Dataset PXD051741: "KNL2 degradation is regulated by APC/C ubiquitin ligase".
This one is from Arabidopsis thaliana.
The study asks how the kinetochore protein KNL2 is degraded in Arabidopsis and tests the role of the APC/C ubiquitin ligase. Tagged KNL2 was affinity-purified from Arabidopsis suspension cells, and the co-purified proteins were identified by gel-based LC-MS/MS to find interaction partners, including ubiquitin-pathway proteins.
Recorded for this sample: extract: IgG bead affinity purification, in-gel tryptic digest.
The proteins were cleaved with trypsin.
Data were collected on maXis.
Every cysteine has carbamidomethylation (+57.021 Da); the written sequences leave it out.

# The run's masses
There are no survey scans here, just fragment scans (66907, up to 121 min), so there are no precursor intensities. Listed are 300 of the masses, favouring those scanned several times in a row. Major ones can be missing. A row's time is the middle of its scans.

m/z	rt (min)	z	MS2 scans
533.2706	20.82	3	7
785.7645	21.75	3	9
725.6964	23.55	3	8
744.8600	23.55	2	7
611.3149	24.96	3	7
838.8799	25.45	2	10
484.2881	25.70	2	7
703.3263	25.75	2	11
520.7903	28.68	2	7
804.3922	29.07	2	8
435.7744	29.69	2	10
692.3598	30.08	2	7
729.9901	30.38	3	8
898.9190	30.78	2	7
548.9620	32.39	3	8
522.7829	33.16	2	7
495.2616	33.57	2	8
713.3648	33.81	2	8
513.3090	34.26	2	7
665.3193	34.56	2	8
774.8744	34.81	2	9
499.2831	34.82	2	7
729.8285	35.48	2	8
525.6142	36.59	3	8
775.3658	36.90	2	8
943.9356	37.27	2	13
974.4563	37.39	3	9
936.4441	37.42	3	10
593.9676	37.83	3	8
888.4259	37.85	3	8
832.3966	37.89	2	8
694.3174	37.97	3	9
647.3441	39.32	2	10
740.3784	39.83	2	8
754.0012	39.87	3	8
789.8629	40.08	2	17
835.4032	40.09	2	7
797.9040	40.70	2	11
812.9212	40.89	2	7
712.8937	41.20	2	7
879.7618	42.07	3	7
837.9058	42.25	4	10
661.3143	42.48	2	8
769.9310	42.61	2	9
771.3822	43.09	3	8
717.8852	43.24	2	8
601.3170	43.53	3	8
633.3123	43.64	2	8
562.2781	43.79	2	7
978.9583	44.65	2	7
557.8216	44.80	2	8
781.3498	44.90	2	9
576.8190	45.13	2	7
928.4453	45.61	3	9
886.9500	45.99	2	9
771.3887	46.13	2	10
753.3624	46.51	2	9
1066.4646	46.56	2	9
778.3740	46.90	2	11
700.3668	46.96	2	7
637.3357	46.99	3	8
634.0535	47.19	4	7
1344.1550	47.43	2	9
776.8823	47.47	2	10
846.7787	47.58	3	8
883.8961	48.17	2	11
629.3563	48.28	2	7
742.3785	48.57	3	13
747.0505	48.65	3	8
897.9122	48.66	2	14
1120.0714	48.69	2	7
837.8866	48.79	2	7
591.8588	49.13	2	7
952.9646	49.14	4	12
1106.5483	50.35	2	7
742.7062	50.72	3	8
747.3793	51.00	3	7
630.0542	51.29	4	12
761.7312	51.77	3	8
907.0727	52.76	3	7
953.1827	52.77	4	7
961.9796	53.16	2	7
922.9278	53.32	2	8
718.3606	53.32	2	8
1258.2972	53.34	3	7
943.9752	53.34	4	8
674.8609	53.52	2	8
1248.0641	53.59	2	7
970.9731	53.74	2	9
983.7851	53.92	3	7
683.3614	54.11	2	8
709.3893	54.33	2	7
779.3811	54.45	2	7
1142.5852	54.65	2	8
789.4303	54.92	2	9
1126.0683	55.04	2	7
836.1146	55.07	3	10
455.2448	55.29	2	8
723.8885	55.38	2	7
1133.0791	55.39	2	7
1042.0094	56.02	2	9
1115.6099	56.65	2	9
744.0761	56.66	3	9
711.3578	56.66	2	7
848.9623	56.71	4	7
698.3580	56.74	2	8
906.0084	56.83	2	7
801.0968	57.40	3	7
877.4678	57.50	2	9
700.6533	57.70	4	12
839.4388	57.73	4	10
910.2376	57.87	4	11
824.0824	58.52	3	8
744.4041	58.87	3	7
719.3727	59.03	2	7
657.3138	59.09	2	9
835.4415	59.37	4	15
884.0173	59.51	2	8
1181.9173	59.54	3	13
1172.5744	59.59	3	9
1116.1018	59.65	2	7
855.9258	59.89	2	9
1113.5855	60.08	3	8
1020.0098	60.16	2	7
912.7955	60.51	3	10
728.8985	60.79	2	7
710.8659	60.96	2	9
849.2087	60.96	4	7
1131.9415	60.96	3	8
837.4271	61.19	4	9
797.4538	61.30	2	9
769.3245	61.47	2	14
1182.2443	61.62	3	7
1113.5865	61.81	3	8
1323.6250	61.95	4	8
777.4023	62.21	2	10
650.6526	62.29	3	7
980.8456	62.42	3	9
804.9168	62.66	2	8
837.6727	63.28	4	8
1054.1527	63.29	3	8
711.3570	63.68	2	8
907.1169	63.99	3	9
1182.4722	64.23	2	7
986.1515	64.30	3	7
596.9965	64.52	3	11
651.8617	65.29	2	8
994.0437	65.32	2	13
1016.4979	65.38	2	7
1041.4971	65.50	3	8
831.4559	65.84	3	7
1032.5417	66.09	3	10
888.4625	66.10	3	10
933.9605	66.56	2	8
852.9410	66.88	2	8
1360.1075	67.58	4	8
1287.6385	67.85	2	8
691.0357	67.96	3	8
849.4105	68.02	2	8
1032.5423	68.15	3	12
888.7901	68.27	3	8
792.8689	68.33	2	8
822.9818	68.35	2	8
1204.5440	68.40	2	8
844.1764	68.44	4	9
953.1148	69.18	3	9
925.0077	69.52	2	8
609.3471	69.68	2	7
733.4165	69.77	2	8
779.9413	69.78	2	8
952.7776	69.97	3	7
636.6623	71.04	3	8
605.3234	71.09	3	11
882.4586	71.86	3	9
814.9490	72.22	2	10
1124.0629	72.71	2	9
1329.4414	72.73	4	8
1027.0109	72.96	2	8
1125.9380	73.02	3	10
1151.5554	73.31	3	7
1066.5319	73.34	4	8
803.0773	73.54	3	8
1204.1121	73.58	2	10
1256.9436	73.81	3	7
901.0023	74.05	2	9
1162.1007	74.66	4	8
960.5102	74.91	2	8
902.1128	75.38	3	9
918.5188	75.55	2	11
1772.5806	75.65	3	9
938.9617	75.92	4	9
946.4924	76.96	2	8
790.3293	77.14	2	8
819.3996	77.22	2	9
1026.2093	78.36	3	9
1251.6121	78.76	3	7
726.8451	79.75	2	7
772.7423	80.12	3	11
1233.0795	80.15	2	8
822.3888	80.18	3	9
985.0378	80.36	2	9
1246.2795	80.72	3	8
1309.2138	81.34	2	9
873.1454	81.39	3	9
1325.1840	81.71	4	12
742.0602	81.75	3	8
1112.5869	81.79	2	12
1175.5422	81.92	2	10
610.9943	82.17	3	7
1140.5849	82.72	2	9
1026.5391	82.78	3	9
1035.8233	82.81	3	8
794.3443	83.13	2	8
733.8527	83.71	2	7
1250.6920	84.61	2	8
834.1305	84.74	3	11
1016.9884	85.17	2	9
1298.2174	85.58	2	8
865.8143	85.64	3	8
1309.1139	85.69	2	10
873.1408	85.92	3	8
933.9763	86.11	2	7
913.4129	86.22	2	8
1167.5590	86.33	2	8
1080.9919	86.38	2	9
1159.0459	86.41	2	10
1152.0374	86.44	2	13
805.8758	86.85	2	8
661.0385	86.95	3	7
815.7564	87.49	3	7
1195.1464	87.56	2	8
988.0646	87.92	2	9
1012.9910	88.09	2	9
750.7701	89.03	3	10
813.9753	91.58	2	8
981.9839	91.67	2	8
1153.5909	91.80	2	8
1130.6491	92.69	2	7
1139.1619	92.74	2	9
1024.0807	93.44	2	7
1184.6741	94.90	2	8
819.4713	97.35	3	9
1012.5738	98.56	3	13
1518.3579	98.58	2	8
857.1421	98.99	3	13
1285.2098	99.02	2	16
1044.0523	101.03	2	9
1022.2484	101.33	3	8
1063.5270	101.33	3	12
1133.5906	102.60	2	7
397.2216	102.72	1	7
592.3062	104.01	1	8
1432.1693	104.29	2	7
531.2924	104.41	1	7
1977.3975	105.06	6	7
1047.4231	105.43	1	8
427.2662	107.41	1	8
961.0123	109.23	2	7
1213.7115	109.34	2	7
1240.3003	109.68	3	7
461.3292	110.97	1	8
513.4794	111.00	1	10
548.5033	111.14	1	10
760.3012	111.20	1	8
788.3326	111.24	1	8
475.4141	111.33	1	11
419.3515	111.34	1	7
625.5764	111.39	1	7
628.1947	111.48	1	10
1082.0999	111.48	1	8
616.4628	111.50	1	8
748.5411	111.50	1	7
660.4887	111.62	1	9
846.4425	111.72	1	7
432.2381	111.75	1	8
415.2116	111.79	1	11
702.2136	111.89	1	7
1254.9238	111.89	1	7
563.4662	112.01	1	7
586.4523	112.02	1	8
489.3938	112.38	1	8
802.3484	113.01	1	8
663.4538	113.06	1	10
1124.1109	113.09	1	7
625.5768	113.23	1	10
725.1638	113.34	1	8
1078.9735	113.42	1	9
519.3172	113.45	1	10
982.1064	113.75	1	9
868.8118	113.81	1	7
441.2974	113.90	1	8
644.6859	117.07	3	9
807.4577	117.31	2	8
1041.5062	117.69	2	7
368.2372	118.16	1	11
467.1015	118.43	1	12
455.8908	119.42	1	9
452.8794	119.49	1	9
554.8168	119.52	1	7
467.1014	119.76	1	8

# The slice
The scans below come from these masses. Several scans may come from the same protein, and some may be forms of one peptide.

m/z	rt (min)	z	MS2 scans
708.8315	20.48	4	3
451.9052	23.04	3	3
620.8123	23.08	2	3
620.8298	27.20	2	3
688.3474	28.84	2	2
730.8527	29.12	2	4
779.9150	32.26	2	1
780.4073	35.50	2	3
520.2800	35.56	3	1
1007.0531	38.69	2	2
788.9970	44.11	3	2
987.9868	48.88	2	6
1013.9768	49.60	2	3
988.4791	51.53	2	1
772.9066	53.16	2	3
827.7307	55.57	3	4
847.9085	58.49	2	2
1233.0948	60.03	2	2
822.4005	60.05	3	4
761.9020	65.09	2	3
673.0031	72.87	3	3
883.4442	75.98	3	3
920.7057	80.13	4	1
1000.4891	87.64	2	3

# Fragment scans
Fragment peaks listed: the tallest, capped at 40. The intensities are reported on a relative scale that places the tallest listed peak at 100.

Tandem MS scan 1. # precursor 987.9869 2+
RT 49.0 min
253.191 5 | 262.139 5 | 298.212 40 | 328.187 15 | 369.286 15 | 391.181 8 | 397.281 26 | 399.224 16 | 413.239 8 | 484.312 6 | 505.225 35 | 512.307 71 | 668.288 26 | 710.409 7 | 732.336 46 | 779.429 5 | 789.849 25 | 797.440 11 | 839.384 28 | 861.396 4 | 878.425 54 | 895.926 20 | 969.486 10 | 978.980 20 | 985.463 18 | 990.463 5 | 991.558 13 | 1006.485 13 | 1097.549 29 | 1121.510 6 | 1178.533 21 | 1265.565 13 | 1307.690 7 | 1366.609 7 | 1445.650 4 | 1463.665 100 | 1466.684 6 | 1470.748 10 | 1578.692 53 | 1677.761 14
Annotated peaks: 1463.665 (y13+) | 512.307 (b5+) | 878.425 (y7+) | 1578.692 (y14+) | 732.336 (y13++) | 298.212 (b3+) | 505.225 (y4+) | 1097.549 (b11+) | 839.384 (y15++) | 397.281 (b4+) | 668.288 (y5+) | 789.849 (y14++) | 1178.533 (y10+) | 895.926 (y16++) | 978.980 (parent-H2O++) | 399.224 (internal AIVD) | 369.286 (a4+) | 328.187 (internal IVD) | 1677.761 (y15+) | 1006.485 (y8+) | 1265.565 (y11+) | 797.440 (b8+) | 1470.748 (b14+) | 969.486 (b10+) | 391.181 (y3+) | 710.409 (b7+) | 1307.690 (b13+) | 1366.609 (y12+) | 484.312 (a5+) | 1121.510 (y9+) | 779.429 (b8-H2O+) | 262.139 (y2+) | 1445.650 (y13-H2O+) | 861.396 (y7-NH3+)
Assignment: LAIVDPTSGDQPLYNEDK
Chance of being right: 99%
Also possible: none close

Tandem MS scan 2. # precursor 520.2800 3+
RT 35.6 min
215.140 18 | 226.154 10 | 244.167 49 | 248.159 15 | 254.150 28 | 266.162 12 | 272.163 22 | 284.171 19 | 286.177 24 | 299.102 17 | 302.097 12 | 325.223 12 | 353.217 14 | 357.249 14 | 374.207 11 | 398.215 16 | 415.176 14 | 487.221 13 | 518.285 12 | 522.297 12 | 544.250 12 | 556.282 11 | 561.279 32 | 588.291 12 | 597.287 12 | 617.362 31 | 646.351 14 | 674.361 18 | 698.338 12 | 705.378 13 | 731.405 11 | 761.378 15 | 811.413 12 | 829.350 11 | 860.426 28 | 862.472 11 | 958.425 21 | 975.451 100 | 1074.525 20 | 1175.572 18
Annotated peaks: 561.279 (y4+) | 860.426 (y7+) | 254.150 (internal AVT-H2O) | 286.177 (b3+) | 272.163 (internal AVT) | 284.171 (y2+) | 674.361 (y5+) | 215.140 (b2+) | 398.215 (y3+) | 415.176 (internal YNH) | 266.162 (y2-H2O+) | 544.250 (y4-NH3+)
Assignment: TIAVTVNGEIYNHK
Chance of being right: 99%
Also possible: none close

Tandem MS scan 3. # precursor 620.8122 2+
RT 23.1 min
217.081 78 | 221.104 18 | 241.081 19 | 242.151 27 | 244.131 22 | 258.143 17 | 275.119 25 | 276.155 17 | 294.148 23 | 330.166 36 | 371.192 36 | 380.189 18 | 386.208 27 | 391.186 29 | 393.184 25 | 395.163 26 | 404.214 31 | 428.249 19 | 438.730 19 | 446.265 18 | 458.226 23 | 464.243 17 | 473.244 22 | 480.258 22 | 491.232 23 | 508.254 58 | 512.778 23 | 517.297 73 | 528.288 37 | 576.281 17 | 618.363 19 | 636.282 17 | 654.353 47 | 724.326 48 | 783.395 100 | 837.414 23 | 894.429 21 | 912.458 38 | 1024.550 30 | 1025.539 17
Annotated peaks: 783.395 (y6+) | 217.081 (b2+) | 517.297 (y4+) | 508.254 (internal LQEH) | 724.326 (b6+) | 654.353 (y5+) | 330.166 (b3+) | 371.192 (internal ELQ) | 404.214 (y3+) | 1024.550 (y8+) | 386.208 (y3-H2O+) | 242.151 (internal LQ) | 512.778 (y8++) | 458.226 (b4+) | 837.414 (b7+) | 894.429 (y7-NH3+) | 258.143 (y2-H2O+) | 276.155 (y2+)
Assignment: SELQEHIQEK
Chance of being right: 99%
Also possible: none close

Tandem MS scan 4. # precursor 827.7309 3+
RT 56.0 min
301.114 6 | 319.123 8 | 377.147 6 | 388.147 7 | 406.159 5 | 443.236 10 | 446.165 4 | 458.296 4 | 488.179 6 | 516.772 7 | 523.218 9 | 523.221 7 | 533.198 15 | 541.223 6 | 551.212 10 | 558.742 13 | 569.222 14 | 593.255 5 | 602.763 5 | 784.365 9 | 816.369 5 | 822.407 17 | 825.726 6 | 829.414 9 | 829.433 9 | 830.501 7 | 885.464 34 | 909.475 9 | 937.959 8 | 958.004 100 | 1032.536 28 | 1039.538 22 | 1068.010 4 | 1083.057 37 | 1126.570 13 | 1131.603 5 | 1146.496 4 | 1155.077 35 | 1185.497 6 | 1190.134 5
Annotated peaks: 885.464 (y8+) | 1032.536 (y9+) | 558.742 (b10++) | 443.236 (y8++) | 784.365 (b7+) | 516.772 (y9++) | 523.221 (b9++) | 1185.497 (b11-H2O+) | 593.255 (b11-H2O++) | 1131.603 (y10+) | 458.296 (y4+)
Assignment: HVSDTMLM(ox)NASFVFPDNTPLTK
Chance of being right: 85%
Also possible: none close

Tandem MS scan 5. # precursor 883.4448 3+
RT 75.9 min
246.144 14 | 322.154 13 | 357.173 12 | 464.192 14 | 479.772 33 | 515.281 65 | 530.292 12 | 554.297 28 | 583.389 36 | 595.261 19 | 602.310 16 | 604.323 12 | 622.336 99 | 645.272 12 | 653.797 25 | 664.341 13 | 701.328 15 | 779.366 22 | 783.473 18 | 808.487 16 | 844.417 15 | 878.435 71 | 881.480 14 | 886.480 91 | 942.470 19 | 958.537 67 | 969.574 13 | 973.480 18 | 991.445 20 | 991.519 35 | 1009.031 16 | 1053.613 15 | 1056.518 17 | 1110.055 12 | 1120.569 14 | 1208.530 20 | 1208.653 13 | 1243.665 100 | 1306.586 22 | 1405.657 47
Annotated peaks: 1243.665 (y11+) | 622.336 (y11++) | 958.537 (y8+) | 1405.657 (b11+) | 583.389 (y5+) | 479.772 (y8++) | 1306.586 (b10+) | 991.445 (b7+) | 464.192 (b3+) | 322.154 (a2+) | 530.292 (y9++)
Assignment: WYNPPWFSEVVPSTPYDPLVVR
Chance of being right: 90%
Also possible: none close

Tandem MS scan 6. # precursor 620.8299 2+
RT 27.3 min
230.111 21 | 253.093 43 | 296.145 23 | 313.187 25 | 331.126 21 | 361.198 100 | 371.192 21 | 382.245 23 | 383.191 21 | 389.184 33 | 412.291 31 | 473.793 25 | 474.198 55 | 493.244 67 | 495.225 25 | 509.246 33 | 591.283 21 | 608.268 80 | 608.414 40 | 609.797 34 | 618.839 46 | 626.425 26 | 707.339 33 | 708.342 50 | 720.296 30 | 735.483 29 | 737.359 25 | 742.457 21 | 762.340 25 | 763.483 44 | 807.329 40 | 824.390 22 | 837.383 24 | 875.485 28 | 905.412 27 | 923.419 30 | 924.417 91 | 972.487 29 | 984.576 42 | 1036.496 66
Annotated peaks: 253.093 (b2+) | 875.485 (y8+)
Assignment: DHIQEIVTTGK
Chance of being right: 60%
Also possible: RFIFGRDSSR (prob. 15%)

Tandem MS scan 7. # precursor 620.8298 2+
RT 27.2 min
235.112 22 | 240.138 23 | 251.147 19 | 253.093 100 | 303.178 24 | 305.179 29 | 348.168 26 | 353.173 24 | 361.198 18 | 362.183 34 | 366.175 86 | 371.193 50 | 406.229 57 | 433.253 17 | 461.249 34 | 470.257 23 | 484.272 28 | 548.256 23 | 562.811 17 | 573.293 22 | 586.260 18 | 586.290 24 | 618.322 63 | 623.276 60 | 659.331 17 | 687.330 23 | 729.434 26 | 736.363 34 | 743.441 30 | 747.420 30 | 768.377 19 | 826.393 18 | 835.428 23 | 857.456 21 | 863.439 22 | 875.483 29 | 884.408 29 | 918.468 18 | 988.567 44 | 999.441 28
Annotated peaks: 253.093 (b2+) | 366.175 (b3+) | 623.276 (b5+) | 406.229 (y4+) | 371.193 (internal IQE) | 988.567 (y9+) | 736.363 (b6+) | 747.420 (y7+) | 305.179 (y3+) | 875.483 (y8+) | 484.272 (internal IQEI) | 348.168 (b3-H2O+) | 470.257 (internal QEIV) | 835.428 (b7+) | 918.468 (b8-H2O+)
Assignment: DHIQEIVTTGK
Chance of being right: 99%
Also possible: none close

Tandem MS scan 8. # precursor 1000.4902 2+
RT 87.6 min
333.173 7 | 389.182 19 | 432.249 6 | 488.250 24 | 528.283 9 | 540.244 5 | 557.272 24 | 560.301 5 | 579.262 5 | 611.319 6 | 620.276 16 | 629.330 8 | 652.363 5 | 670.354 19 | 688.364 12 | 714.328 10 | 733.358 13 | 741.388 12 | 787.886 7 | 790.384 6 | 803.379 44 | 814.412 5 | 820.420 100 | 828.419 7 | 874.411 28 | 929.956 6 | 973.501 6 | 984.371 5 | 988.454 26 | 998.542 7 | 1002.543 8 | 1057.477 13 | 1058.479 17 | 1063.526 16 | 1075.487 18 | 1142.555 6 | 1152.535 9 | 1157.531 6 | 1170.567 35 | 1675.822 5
Annotated peaks: 620.276 (b5+) | 1063.526 (y8+) | 733.358 (b6+) | 790.384 (b7+)
Assignment: (pyro)-QVFDFLGFPWLEPHER
Chance of being right: 90%
Also possible: none close

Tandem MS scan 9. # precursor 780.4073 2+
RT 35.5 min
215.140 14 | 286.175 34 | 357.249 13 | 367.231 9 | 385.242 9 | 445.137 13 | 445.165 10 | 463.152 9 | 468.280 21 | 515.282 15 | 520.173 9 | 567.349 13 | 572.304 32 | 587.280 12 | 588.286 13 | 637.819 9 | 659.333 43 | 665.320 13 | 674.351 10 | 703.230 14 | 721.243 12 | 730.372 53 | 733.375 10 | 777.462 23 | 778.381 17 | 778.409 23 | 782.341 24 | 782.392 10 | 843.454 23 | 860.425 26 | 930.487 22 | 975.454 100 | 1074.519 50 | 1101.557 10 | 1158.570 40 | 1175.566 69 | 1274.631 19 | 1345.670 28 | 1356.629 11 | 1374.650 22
Against scan 2, the neutral mass is about 0.98 Da heavier. The peaks in common include that scan's b2+, b3+ and y7+.
Annotated peaks: 975.454 (y8+) | 1175.566 (y10+) | 1074.519 (y9+) | 286.175 (b3+) | 1345.670 (y12+) | 860.425 (y7+) | 468.280 (b5-H2O+) | 1274.631 (y11+) | 215.140 (b2+) | 588.286 (y10++) | 357.249 (a4+) | 567.349 (b6-H2O+) | 385.242 (b4+) | 367.231 (b4-H2O+) | 637.819 (y11++)
Assignment: TIAVTVN(deam)GEIYNHK
Chance of being right: 99%
Also possible: none close

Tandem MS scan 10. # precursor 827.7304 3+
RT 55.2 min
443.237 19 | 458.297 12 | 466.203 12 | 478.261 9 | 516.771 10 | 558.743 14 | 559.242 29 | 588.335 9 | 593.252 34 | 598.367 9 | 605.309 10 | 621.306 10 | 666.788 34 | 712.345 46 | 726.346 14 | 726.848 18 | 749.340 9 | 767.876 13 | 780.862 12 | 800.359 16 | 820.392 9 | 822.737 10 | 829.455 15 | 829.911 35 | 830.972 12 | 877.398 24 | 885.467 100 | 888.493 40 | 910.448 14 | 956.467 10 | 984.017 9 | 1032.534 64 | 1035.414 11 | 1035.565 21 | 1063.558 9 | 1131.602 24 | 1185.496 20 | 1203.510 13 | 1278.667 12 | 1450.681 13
Same precursor as scan 4. A modification may sit on another residue here, which would move the fragments between the two sites. Shared peaks include scan 4's b10++, y4+, y8+, y8++, y9+, y9++ and y10+.
Annotated peaks: 885.467 (y8+) | 1032.534 (y9+) | 593.252 (b11-H2O++) | 666.788 (b12-H2O++) | 1131.602 (y10+) | 1185.496 (b11-H2O+) | 443.237 (y8++) | 800.359 (b7+) | 558.743 (b10++) | 1203.510 (b11+) | 1278.667 (y11+) | 466.203 (b8++) | 458.297 (y4+) | 516.771 (y9++)
Assignment: HVSDTM(ox)LMNASFVFPDNTPLTK
Chance of being right: 85%
Also possible: HVSDTMLM(ox)NASFVFPDNTPLTK (prob. 5%)

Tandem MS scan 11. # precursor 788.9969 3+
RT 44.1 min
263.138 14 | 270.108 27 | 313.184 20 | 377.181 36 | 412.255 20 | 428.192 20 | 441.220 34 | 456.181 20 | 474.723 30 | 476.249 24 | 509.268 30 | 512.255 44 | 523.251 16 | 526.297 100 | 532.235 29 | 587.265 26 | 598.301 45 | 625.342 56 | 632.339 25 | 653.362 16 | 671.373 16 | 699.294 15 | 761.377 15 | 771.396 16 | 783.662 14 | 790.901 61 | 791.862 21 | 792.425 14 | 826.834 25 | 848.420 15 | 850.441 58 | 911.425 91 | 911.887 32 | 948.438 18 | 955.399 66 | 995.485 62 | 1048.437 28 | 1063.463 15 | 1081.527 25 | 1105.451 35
Annotated peaks: 955.399 (y15++) | 625.342 (y5+) | 512.255 (y4+) | 441.220 (y3+) | 911.887 (y14++) | 474.723 (y7++) | 532.235 (y8++) | 1048.437 (y16++) | 270.108 (b3+) | 826.834 (y12++) | 948.438 (y7+) | 1063.463 (y8+) | 699.294 (y16+++)
Assignment: GPDWSGLHCYEDCYLAHER
Chance of being right: 99%
Also possible: none close

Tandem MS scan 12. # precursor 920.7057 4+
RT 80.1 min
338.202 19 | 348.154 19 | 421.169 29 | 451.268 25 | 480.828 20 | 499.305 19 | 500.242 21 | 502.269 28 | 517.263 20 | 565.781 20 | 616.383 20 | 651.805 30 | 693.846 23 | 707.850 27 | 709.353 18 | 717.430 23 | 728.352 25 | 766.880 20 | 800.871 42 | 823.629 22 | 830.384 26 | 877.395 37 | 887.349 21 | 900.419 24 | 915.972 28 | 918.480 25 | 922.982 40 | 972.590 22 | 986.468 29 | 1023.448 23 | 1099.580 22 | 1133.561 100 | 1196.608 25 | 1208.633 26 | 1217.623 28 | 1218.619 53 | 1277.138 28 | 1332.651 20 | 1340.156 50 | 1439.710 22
Annotated peaks: 1133.561 (y19++) | 1218.619 (y21++) | 1340.156 (y23++) | 800.871 (b14++) | 986.468 (b17++) | 707.850 (b12++) | 1196.608 (y10+)
Assignment: HHELHFTVQDGIDAIEEVIYHVETYDVTTIR
Chance of being right: 60%
Also possible: none close

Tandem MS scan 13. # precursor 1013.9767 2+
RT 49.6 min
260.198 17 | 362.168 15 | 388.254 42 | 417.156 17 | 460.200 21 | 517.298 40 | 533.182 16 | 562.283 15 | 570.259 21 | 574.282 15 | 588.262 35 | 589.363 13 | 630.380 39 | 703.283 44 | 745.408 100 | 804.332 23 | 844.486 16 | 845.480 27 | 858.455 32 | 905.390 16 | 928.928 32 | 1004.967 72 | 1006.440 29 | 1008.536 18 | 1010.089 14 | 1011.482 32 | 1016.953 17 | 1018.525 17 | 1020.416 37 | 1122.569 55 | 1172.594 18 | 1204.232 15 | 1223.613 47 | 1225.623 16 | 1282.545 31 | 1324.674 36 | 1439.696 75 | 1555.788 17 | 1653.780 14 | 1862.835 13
Annotated peaks: 745.408 (y6+) | 1439.696 (y12+) | 1004.967 (parent-H2O++) | 1122.569 (y9+) | 1223.613 (y10+) | 703.283 (b7+) | 388.254 (y3+) | 517.298 (y4+) | 630.380 (y5+) | 1020.416 (b10+) | 1324.674 (y11+) | 588.262 (b6+) | 928.928 (y16++) | 1282.545 (b12+) | 804.332 (b8+) | 570.259 (b6-H2O+) | 460.200 (b5+) | 260.198 (y2+) | 905.390 (b9+) | 844.486 (y7+) | 1862.835 (b17-H2O+)
Assignment: AVSDSQDTTDYVDLEQLK
Chance of being right: 99%
Also possible: none close

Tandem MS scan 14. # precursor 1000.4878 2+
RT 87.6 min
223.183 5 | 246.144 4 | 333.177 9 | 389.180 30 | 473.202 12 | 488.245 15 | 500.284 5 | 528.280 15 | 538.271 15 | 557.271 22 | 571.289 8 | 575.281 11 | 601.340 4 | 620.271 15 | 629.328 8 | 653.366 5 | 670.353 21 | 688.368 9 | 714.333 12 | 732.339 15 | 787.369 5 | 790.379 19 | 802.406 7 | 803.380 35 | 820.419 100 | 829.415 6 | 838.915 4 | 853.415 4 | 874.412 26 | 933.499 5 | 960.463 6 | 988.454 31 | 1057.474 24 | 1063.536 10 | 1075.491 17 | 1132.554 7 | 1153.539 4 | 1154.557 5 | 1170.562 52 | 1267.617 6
Same precursor as scan 8 and at about the same time. Recurring here: that scan's b5+, b7+ and y8+.
Annotated peaks: 790.379 (b7+) | 620.271 (b5+) | 538.271 (y4+) | 473.202 (b4+) | 1063.536 (y8+) | 1267.617 (y10+)
Assignment: (pyro)-QVFDFLGFPWLEPHER
Chance of being right: 90%
Also possible: none close

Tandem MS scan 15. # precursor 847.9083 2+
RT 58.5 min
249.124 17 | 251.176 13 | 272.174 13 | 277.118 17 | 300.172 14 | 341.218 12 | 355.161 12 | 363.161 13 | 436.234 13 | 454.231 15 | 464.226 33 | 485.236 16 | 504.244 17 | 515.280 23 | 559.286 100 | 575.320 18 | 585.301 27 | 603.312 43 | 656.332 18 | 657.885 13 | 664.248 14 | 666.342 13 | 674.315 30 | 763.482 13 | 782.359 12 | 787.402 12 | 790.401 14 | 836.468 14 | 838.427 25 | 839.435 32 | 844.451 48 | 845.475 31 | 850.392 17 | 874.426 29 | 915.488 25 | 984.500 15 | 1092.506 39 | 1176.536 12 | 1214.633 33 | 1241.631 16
Annotated peaks: 559.286 (y4+) | 603.312 (b5+) | 1092.506 (y9+) | 674.315 (y5+) | 874.426 (y7+) | 585.301 (b5-H2O+) | 575.320 (a5+) | 656.332 (b6-H2O+) | 249.124 (a2+) | 504.244 (b4+) | 277.118 (b2+) | 787.402 (y6+)
Assignment: EFLNVAM(ox)SIDPEWK
Chance of being right: 50%
Also possible: EFINVAM(ox)SIDPEWK (prob. 50%)

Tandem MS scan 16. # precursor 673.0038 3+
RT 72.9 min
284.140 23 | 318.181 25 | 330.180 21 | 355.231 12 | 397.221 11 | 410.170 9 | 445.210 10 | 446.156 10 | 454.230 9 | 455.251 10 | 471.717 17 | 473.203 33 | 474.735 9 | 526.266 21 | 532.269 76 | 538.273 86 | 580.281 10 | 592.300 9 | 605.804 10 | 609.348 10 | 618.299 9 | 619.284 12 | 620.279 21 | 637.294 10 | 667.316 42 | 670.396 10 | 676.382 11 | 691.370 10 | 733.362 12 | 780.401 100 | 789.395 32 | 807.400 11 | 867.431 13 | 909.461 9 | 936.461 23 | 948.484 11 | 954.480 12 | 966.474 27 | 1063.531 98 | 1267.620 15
Compared with scan 8, this peptide measures about 17.02 Da heavier. Shared peaks include that scan's y8+. Moved by the same mass: scan 8's b5+ to 637.294, b7+ to 807.400.
Annotated peaks: 780.401 (y6+) | 1063.531 (y8+) | 538.273 (y4+) | 532.269 (y8++) | 667.316 (y5+) | 473.203 (b4-NH3+) | 789.395 (b7-H2O+) | 966.474 (y7+) | 318.181 (internal FLG) | 936.461 (b8-H2O+) | 284.140 (internal PW) | 526.266 (internal PWLE) | 1267.620 (y10+) | 619.284 (b5-H2O+) | 733.362 (b6-NH3+) | 954.480 (b8+) | 397.221 (internal PWL) | 807.400 (b7+) | 637.294 (b5+) | 605.804 (y9++) | 410.170 (internal FDF) | 474.735 (y7-H2O++)
Assignment: QVFDFLGFPWLEPHER
Chance of being right: 99%
Also possible: none close

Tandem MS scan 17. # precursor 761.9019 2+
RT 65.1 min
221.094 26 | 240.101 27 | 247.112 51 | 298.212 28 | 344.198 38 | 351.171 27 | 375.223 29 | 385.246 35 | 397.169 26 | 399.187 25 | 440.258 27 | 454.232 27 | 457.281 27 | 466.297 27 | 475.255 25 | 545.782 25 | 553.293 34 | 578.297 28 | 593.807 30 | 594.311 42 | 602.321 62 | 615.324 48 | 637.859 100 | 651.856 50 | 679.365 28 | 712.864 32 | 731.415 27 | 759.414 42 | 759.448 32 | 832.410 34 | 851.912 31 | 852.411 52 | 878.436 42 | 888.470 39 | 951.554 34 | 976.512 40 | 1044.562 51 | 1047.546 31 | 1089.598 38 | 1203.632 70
Annotated peaks: 1203.632 (b10+) | 602.321 (b10++) | 651.856 (b11++) | 594.311 (b10-NH3++ isotope) | 976.512 (b8+) | 344.198 (b3+) | 1089.598 (b9+) | 593.807 (b10-NH3++) | 457.281 (b4+) | 221.094 (y2+)
Assignment: VPFLDKEFINVAM
Chance of being right: 75%
Also possible: VPFLDKEFLNVAM (prob. 20%)

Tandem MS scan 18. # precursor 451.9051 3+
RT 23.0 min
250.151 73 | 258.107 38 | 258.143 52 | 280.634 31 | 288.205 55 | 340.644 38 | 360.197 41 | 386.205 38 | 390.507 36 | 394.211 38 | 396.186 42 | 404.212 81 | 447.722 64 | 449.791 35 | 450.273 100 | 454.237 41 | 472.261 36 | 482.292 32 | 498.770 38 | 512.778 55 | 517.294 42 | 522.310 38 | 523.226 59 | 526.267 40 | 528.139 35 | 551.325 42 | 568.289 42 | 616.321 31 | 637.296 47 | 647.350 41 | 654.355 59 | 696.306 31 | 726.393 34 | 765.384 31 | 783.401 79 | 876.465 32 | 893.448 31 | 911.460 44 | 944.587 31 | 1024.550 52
Compared with scan 3, the neutral mass is about 113.08 Da heavier. Recurring here: that scan's y3+, y4+, y5+, y6+, y8+ and y8++.
Annotated peaks: 404.212 (y3+) | 783.401 (y6+) | 250.151 (y4-H2O++) | 447.722 (y7-NH3++) | 654.355 (y5+) | 512.778 (y8++) | 1024.550 (y8+) | 258.143 (y2-H2O+) | 911.460 (y7+) | 517.294 (y4+) | 568.289 (y9-H2O++) | 258.107 (internal QE) | 386.205 (y3-H2O+) | 765.384 (y6-H2O+) | 893.448 (y7-H2O+)
Assignment: ISELQEHIQEK
Chance of being right: 99%
Also possible: none close

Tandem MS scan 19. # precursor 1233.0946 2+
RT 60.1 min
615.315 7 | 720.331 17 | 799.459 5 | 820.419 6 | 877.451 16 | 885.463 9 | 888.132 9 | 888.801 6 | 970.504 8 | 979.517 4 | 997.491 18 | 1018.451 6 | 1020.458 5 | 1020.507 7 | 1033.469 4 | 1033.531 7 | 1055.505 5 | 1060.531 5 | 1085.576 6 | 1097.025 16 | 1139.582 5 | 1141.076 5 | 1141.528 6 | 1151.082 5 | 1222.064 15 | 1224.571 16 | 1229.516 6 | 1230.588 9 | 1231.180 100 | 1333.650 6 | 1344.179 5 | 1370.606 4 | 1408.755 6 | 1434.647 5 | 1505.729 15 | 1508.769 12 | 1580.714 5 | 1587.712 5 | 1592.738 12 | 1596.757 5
Annotated peaks: 1224.571 (parent-NH3++) | 885.463 (y8+) | 1580.714 (b14+)
Assignment: HVSDTMLMNASFVFPDNTPLTK
Chance of being right: 60%
Also possible: none close

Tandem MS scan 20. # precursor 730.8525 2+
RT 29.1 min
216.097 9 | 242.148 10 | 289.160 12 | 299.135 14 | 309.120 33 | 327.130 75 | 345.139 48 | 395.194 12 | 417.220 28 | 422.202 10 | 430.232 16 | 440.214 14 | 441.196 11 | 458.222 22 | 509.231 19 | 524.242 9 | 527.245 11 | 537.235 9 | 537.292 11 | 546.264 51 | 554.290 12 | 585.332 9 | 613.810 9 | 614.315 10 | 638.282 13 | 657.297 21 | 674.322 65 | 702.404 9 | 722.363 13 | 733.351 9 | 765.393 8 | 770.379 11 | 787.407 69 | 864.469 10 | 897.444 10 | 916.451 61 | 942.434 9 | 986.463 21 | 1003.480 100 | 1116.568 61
Annotated peaks: 1003.480 (y8+) | 327.130 (b3-H2O+) | 787.407 (y6+) | 674.322 (y5+) | 1116.568 (y9+) | 916.451 (y7+) | 546.264 (y4+) | 345.139 (b3+) | 417.220 (y3+) | 458.222 (b4+) | 657.297 (y5-NH3+) | 986.463 (y8-NH3+) | 430.232 (a4+) | 440.214 (b4-H2O+) | 289.160 (y2+) | 527.245 (b5-H2O+) | 441.196 (b4-NH3+) | 770.379 (y6-NH3+) | 242.148 (internal QL) | 897.444 (b8-H2O+) | 614.315 (y10-H2O++ isotope) | 613.810 (y10-H2O++) | 216.097 (internal SQ)
Assignment: ESQLSELQEQNR
Chance of being right: 99%
Also possible: none close

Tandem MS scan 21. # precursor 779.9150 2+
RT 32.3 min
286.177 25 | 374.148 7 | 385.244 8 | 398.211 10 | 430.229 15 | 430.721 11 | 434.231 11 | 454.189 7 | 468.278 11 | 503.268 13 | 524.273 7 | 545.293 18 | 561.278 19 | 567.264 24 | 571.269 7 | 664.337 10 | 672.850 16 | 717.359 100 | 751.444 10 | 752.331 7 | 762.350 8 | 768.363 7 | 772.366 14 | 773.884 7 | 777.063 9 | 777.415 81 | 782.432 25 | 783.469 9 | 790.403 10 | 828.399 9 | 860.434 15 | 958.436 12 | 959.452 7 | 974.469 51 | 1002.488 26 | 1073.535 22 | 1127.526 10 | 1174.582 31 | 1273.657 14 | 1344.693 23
The same neutral mass as scan 2, at another charge, but 3 min earlier. The peaks in common include scan 2's b3+, y3+, y4+ and y7+.
Annotated peaks: 974.469 (y8+) | 1174.582 (y10+) | 286.177 (b3+) | 1344.693 (y12+) | 1073.535 (y9+) | 561.278 (y4+) | 672.850 (y12++) | 860.434 (y7+) | 1273.657 (y11+) | 468.278 (b5-H2O+) | 430.721 (y7++) | 398.211 (y3+) | 664.337 (y12-NH3++) | 385.244 (b4+)
Assignment: TIAVTVNGEIYNHK
Chance of being right: 99%
Also possible: none close

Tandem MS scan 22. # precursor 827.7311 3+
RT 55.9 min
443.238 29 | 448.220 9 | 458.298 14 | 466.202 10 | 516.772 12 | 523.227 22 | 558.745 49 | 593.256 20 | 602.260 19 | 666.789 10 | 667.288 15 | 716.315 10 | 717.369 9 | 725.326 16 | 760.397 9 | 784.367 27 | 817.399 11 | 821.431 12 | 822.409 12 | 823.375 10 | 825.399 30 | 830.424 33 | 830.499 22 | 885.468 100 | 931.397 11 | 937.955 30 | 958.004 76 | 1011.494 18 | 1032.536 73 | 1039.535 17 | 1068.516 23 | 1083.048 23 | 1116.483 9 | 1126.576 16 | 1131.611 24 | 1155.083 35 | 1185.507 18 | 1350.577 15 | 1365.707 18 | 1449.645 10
The same precursor as scan 4 and at about the same time. The peaks in common include scan 4's b9++, b10++, y4+, y8+, y8++, y9+, y9++ and y10+.
Annotated peaks: 885.468 (y8+) | 1032.536 (y9+) | 558.745 (b10++) | 443.238 (y8++) | 784.367 (b7+) | 1131.611 (y10+) | 523.227 (b9++) | 593.256 (b11-H2O++) | 602.260 (b11++) | 1365.707 (y12+) | 1185.507 (b11-H2O+) | 725.326 (b13++) | 1350.577 (b12+) | 667.288 (b12-NH3++) | 458.298 (y4+) | 516.772 (y9++) | 931.397 (b8+) | 1449.645 (b13+) | 666.789 (b12-H2O++) | 466.202 (b8++) | 1116.483 (b10+)
Assignment: HVSDTMLM(ox)NASFVFPDNTPLTK
Chance of being right: 85%
Also possible: none close

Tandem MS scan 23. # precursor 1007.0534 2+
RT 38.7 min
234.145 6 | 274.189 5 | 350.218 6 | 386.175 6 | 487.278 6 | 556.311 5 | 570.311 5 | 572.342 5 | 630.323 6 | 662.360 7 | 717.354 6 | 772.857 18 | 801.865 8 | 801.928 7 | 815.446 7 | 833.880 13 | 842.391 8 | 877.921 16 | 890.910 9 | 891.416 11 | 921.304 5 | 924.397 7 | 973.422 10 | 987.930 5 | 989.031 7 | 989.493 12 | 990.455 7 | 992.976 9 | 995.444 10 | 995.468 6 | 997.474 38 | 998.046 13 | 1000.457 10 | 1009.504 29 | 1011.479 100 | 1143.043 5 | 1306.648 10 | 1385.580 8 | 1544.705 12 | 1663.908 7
Annotated peaks: 998.046 (parent-H2O++) | 1663.908 (y14+) | 815.446 (b7+) | 487.278 (b4+) | 350.218 (b3+) | 570.311 (b5-H2O+) | 572.342 (y5+) | 274.189 (y2+)
Assignment: LHVHTVQQLQQELANVR
Chance of being right: 90%
Also possible: none close

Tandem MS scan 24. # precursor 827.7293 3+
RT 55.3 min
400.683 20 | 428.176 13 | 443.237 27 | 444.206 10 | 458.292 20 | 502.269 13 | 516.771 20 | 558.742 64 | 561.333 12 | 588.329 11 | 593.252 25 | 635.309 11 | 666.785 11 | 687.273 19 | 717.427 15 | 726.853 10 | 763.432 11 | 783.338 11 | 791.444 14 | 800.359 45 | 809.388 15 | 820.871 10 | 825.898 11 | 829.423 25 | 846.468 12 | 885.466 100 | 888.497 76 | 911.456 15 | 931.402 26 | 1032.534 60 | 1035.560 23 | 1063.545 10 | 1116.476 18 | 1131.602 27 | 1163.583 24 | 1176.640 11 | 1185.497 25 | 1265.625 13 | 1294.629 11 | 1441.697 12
Same precursor as scan 10 and at about the same time. The peaks in common include that scan's b7+, b10++, y4+, y8+, y8++, y9+, y9++ and y10+.
Annotated peaks: 885.466 (y8+) | 558.742 (b10++) | 1032.534 (y9+) | 800.359 (b7+) | 443.237 (y8++) | 1131.602 (y10+) | 931.402 (b8+) | 1185.497 (b11-H2O+) | 593.252 (b11-H2O++) | 400.683 (b7++) | 516.771 (y9++) | 458.292 (y4+) | 687.273 (b6+) | 1116.476 (b10+) | 428.176 (internal PDNT) | 666.785 (b12-H2O++)
Assignment: HVSDTM(ox)LMNASFVFPDNTPLTK
Chance of being right: 90%
Also possible: none close

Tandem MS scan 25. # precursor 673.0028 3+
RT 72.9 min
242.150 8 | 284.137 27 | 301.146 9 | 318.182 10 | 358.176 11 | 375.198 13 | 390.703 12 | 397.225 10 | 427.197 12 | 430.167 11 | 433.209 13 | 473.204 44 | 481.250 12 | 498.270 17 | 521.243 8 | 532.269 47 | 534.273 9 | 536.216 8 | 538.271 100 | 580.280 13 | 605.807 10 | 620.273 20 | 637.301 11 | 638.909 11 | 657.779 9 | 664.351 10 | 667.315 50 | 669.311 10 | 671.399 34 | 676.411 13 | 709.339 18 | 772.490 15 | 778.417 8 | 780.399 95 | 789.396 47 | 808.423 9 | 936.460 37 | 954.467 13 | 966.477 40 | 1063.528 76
Same precursor as scan 16 and at about the same time. Shared peaks include scan 16's b8+, y4+, y5+, y6+, y7+, y8+, y8++ and y9++.
Annotated peaks: 538.271 (y4+) | 780.399 (y6+) | 1063.528 (y8+) | 667.315 (y5+) | 532.269 (y8++) | 789.396 (b7-H2O+) | 473.204 (b4-NH3+) | 966.477 (y7+) | 936.460 (b8-H2O+) | 284.137 (internal PW) | 620.273 (b5-NH3+) | 954.467 (b8+) | 433.209 (internal DFLG) | 375.198 (b3+) | 390.703 (y6++) | 637.301 (b5+) | 358.176 (b3-NH3+) | 397.225 (internal PWL) | 605.807 (y9++) | 318.182 (internal FLG) | 521.243 (y4-NH3+)
Assignment: QVFDFLGFPWLEPHER
Chance of being right: 99%
Also possible: none close

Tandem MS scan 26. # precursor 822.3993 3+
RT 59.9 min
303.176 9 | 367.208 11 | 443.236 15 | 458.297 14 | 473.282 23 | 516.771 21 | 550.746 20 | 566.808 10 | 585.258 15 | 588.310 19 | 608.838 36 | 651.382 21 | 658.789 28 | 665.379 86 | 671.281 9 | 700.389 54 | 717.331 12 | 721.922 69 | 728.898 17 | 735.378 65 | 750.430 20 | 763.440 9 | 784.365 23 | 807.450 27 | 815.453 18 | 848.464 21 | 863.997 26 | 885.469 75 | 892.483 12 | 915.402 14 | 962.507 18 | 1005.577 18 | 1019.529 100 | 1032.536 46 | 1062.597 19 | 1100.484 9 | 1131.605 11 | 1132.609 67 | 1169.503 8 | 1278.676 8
Relative to scan 24, this peptide measures about 15.99 Da lighter. Shared peaks include that scan's y4+, y8+, y8++, y9+, y9++ and y10+. Shifted by that mass, divided by the ion's charge: scan 24's b6+ to 671.281, b7+ to 784.365, b8+ to 915.402, b10+ to 1100.484, b10++ to 550.746.
Annotated peaks: 885.469 (y8+) | 1032.536 (y9+) | 658.789 (b12-H2O++) | 784.365 (b7+) | 516.771 (y9++) | 550.746 (b10++) | 585.258 (b11-H2O++) | 443.236 (y8++) | 915.402 (b8+) | 458.297 (y4+) | 717.331 (b13++) | 1131.605 (y10+) | 671.281 (b6+) | 1100.484 (b10+) | 1169.503 (b11-H2O+) | 1278.676 (y11+)
Assignment: HVSDTMLMNASFVFPDNTPLTK
Chance of being right: 90%
Also possible: none close

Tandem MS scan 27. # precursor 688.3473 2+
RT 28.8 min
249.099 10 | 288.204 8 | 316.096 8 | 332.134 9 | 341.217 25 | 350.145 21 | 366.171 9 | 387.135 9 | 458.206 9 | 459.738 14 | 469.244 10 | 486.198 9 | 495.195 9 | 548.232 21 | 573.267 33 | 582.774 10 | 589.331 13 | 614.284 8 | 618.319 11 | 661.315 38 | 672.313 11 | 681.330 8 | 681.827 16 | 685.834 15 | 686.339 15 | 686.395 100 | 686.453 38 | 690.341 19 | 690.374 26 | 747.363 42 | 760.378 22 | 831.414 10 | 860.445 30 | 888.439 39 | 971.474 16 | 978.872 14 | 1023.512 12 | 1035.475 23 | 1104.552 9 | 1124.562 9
Annotated peaks: 888.439 (y8+) | 661.315 (y5+) | 573.267 (y10-H2O++) | 341.217 (b3+) | 1035.475 (y9+) | 760.378 (y6+) | 548.232 (y4+) | 971.474 (y9-CH4SO+) | 831.414 (y7+)
Assignment: LVQM(ox)GAVIEEDR
Chance of being right: 99%
Also possible: none close

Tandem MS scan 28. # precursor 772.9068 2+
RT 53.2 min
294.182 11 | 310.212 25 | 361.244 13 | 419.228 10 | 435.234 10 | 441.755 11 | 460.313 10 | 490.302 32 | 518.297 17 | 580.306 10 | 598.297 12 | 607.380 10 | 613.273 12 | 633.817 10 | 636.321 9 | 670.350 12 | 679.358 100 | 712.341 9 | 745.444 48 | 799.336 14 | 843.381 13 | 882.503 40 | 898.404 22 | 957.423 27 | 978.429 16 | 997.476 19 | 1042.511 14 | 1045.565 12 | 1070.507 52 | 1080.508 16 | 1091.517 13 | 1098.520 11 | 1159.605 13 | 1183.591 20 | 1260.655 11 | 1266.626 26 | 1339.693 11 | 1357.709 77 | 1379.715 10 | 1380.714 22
Annotated peaks: 1380.714 (b14-H2O+) | 978.429 (y9+) | 1091.517 (y10+)
Assignment: GILAVLGCVDNSQAK
Chance of being right: 60%
Also possible: none close

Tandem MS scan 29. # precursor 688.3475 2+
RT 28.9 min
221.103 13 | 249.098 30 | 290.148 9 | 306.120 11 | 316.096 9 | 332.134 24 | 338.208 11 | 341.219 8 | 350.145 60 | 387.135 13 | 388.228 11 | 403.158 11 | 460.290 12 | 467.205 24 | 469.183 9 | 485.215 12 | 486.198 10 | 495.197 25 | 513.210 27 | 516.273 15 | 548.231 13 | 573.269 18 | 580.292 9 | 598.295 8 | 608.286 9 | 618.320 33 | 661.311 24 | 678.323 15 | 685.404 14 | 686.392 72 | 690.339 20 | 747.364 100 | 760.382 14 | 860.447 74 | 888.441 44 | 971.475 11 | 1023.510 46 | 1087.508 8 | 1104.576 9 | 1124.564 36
The same precursor as scan 27 and at about the same time. Recurring here: scan 27's b3+, y4+, y5+, y6+ and y8+.
Annotated peaks: 888.441 (y8+) | 661.311 (y5+) | 573.269 (y10-H2O++) | 760.382 (y6+) | 548.231 (y4+) | 971.475 (y9-CH4SO+) | 290.148 (y2+) | 341.219 (b3+)
Assignment: LVQM(ox)GAVIEEDR
Chance of being right: 90%
Also possible: none close

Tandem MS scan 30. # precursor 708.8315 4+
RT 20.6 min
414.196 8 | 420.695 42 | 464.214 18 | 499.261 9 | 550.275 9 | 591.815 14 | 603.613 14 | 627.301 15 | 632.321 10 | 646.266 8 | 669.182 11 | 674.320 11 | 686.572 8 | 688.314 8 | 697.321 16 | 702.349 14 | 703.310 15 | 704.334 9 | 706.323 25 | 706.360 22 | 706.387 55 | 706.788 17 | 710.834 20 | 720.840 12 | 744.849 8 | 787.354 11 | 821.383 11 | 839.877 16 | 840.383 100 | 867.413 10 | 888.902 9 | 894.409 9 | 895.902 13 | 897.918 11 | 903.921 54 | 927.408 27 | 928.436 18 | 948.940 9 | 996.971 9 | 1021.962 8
Annotated peaks: 840.383 (y8+) | 903.921 (b16++) | 420.695 (y8++) | 927.408 (y9+) | 464.214 (y9++) | 697.321 (b12++) | 839.877 (b15++) | 897.918 (y17++) | 888.902 (y17-H2O++) | 499.261 (y5+) | 996.971 (b18++) | 704.334 (parent-H2O++++) | 688.314 (b12-H2O++) | 744.849 (b13-H2O++) | 414.196 (internal LN(deam)GQ)
Assignment: LDSHSQNQKPEELN(deam)GQVSPDEHSGAK
Chance of being right: 80%
Also possible: none close

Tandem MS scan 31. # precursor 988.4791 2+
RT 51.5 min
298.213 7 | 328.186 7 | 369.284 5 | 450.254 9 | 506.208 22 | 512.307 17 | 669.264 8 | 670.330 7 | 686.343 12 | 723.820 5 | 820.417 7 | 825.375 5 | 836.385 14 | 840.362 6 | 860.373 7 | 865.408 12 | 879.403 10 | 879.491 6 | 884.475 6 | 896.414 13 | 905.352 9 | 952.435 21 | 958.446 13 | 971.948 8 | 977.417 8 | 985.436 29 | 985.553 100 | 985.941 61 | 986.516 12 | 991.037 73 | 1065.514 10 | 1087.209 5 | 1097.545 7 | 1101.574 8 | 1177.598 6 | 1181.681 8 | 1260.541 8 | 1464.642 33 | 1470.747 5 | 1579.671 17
Compared with scan 1, the neutral mass is about 0.98 Da heavier. The peaks in common include that scan's b3+, b5+, b11+ and b14+. Shifted by that mass: that scan's y4+ to 506.208, y5+ to 669.264, y7+ to 879.403, y13+ to 1464.642, y14+ to 1579.671.
Annotated peaks: 1464.642 (y13+) | 506.208 (y4+) | 512.307 (b5+) | 1579.671 (y14+) | 896.414 (y16++) | 879.403 (y7+) | 669.264 (y5+) | 328.186 (internal IVD) | 298.213 (b3+) | 1097.545 (b11+) | 723.820 (y13-H2O++) | 1470.747 (b14+)
Assignment: LAIVDPTSGDQPLYN(deam)EDK
Chance of being right: 80%
Also possible: none close

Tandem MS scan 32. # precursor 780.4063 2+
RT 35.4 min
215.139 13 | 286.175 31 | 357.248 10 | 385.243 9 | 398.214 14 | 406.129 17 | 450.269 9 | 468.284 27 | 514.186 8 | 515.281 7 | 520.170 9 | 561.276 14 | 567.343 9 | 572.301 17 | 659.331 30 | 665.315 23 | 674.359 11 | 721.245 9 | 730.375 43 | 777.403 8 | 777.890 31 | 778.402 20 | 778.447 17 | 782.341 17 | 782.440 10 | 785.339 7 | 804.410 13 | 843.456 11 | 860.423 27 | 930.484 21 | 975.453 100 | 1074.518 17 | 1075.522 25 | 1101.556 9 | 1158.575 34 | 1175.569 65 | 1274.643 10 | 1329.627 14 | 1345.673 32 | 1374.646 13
Same precursor as scan 9 and at about the same time. Shared peaks include scan 9's b3+, b4+, y7+, y8+, y9+, y10+, y11+ and y12+.
Annotated peaks: 975.453 (y8+) | 1175.569 (y10+) | 1345.673 (y12+) | 286.175 (b3+) | 860.423 (y7+) | 468.284 (b5-H2O+) | 1074.518 (y9+) | 561.276 (y4+) | 398.214 (y3+) | 215.139 (b2+) | 674.359 (y5+) | 357.248 (a4+) | 1274.643 (y11+) | 567.343 (b6-H2O+) | 385.243 (b4+)
Assignment: TIAVTVN(deam)GEIYNHK
Chance of being right: 99%
Also possible: none close

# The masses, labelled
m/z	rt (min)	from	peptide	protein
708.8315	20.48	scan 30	LDSHSQNQKPEELN(deam)GQVSPDEHSGAK (uncertain)	DUF7725 domain-containing protein (A0A178UAS7), if the peptide is right
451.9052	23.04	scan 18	ISELQEHIQEK	DUF7725 domain-containing protein (A0A178UAS7)
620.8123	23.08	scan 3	SELQEHIQEK	DUF7725 domain-containing protein (A0A178UAS7)
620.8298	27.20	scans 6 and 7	DHIQEIVTTGK	POLL
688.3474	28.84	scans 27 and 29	LVQM(ox)GAVIEEDR	POLL
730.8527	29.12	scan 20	ESQLSELQEQNR	DUF7725 domain-containing protein (A0A178UAS7)
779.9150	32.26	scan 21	TIAVTVNGEIYNHK	ASN3
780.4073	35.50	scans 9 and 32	TIAVTVN(deam)GEIYNHK	ASN3
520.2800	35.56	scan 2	TIAVTVNGEIYNHK	ASN3
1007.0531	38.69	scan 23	LHVHTVQQLQQELANVR	DUF7725 domain-containing protein (A0A178UAS7)
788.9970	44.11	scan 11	GPDWSGLHCYEDCYLAHER	ASN3 (or a close relative)
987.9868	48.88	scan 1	LAIVDPTSGDQPLYNEDK	ASN3
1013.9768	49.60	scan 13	AVSDSQDTTDYVDLEQLK	DUF7725 domain-containing protein (A0A178UAS7)
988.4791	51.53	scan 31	LAIVDPTSGDQPLYN(deam)EDK (uncertain)	ASN3, if the peptide is right
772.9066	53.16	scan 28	GILAVLGCVDNSQAK (uncertain)	ASN3, if the peptide is right
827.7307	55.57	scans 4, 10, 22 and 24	HVSDTM(ox)LMNASFVFPDNTPLTK	a variant or close relative of ASN3
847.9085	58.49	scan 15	EFLNVAM(ox)SIDPEWK (I or L uncertain)	ASN3 (or a close relative)
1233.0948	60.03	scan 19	HVSDTMLMNASFVFPDNTPLTK (uncertain)	a variant or close relative of ASN3, if the peptide is right
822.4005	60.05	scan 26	HVSDTMLMNASFVFPDNTPLTK	a variant or close relative of ASN3
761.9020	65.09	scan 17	VPFLDKEFINVAM (I or L uncertain)	ASN3 (or a close relative)
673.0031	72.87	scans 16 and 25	QVFDFLGFPWLEPHER	POLL
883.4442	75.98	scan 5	WYNPPWFSEVVPSTPYDPLVVR	ASN3
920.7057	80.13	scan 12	HHELHFTVQDGIDAIEEVIYHVETYDVTTIR (uncertain)	ASN3, if the peptide is right
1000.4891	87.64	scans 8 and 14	(pyro)-QVFDFLGFPWLEPHER	POLL

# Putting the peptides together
- Scans 1, 2, 4, 5, 9, 10, 11, 15, 17, 21, 22, 24, 26 and 32: 7 peptides of Asparagine synthetase [glutamine-hydrolyzing] 3 (ASN3, Q9LFU1) or of its close relatives. Scans 12, 19, 28 and 31 may belong here too.
- Scans 3, 13, 18, 20 and 23: 5 peptides of DUF7725 domain-containing protein (At5g53620, A0A178UAS7). These scans cover residues 31-48, 195-217 and 282-298 of its 682 residues. Scan 30 may belong here too.
- Scans 7, 8, 14, 16, 25, 27 and 29: 3 peptides of DNA polymerase lambda (POLL, Q9FNY4). These scans cover residues 43-54, 259-269 and 512-527 of its 529 residues. Scan 6 may belong here too.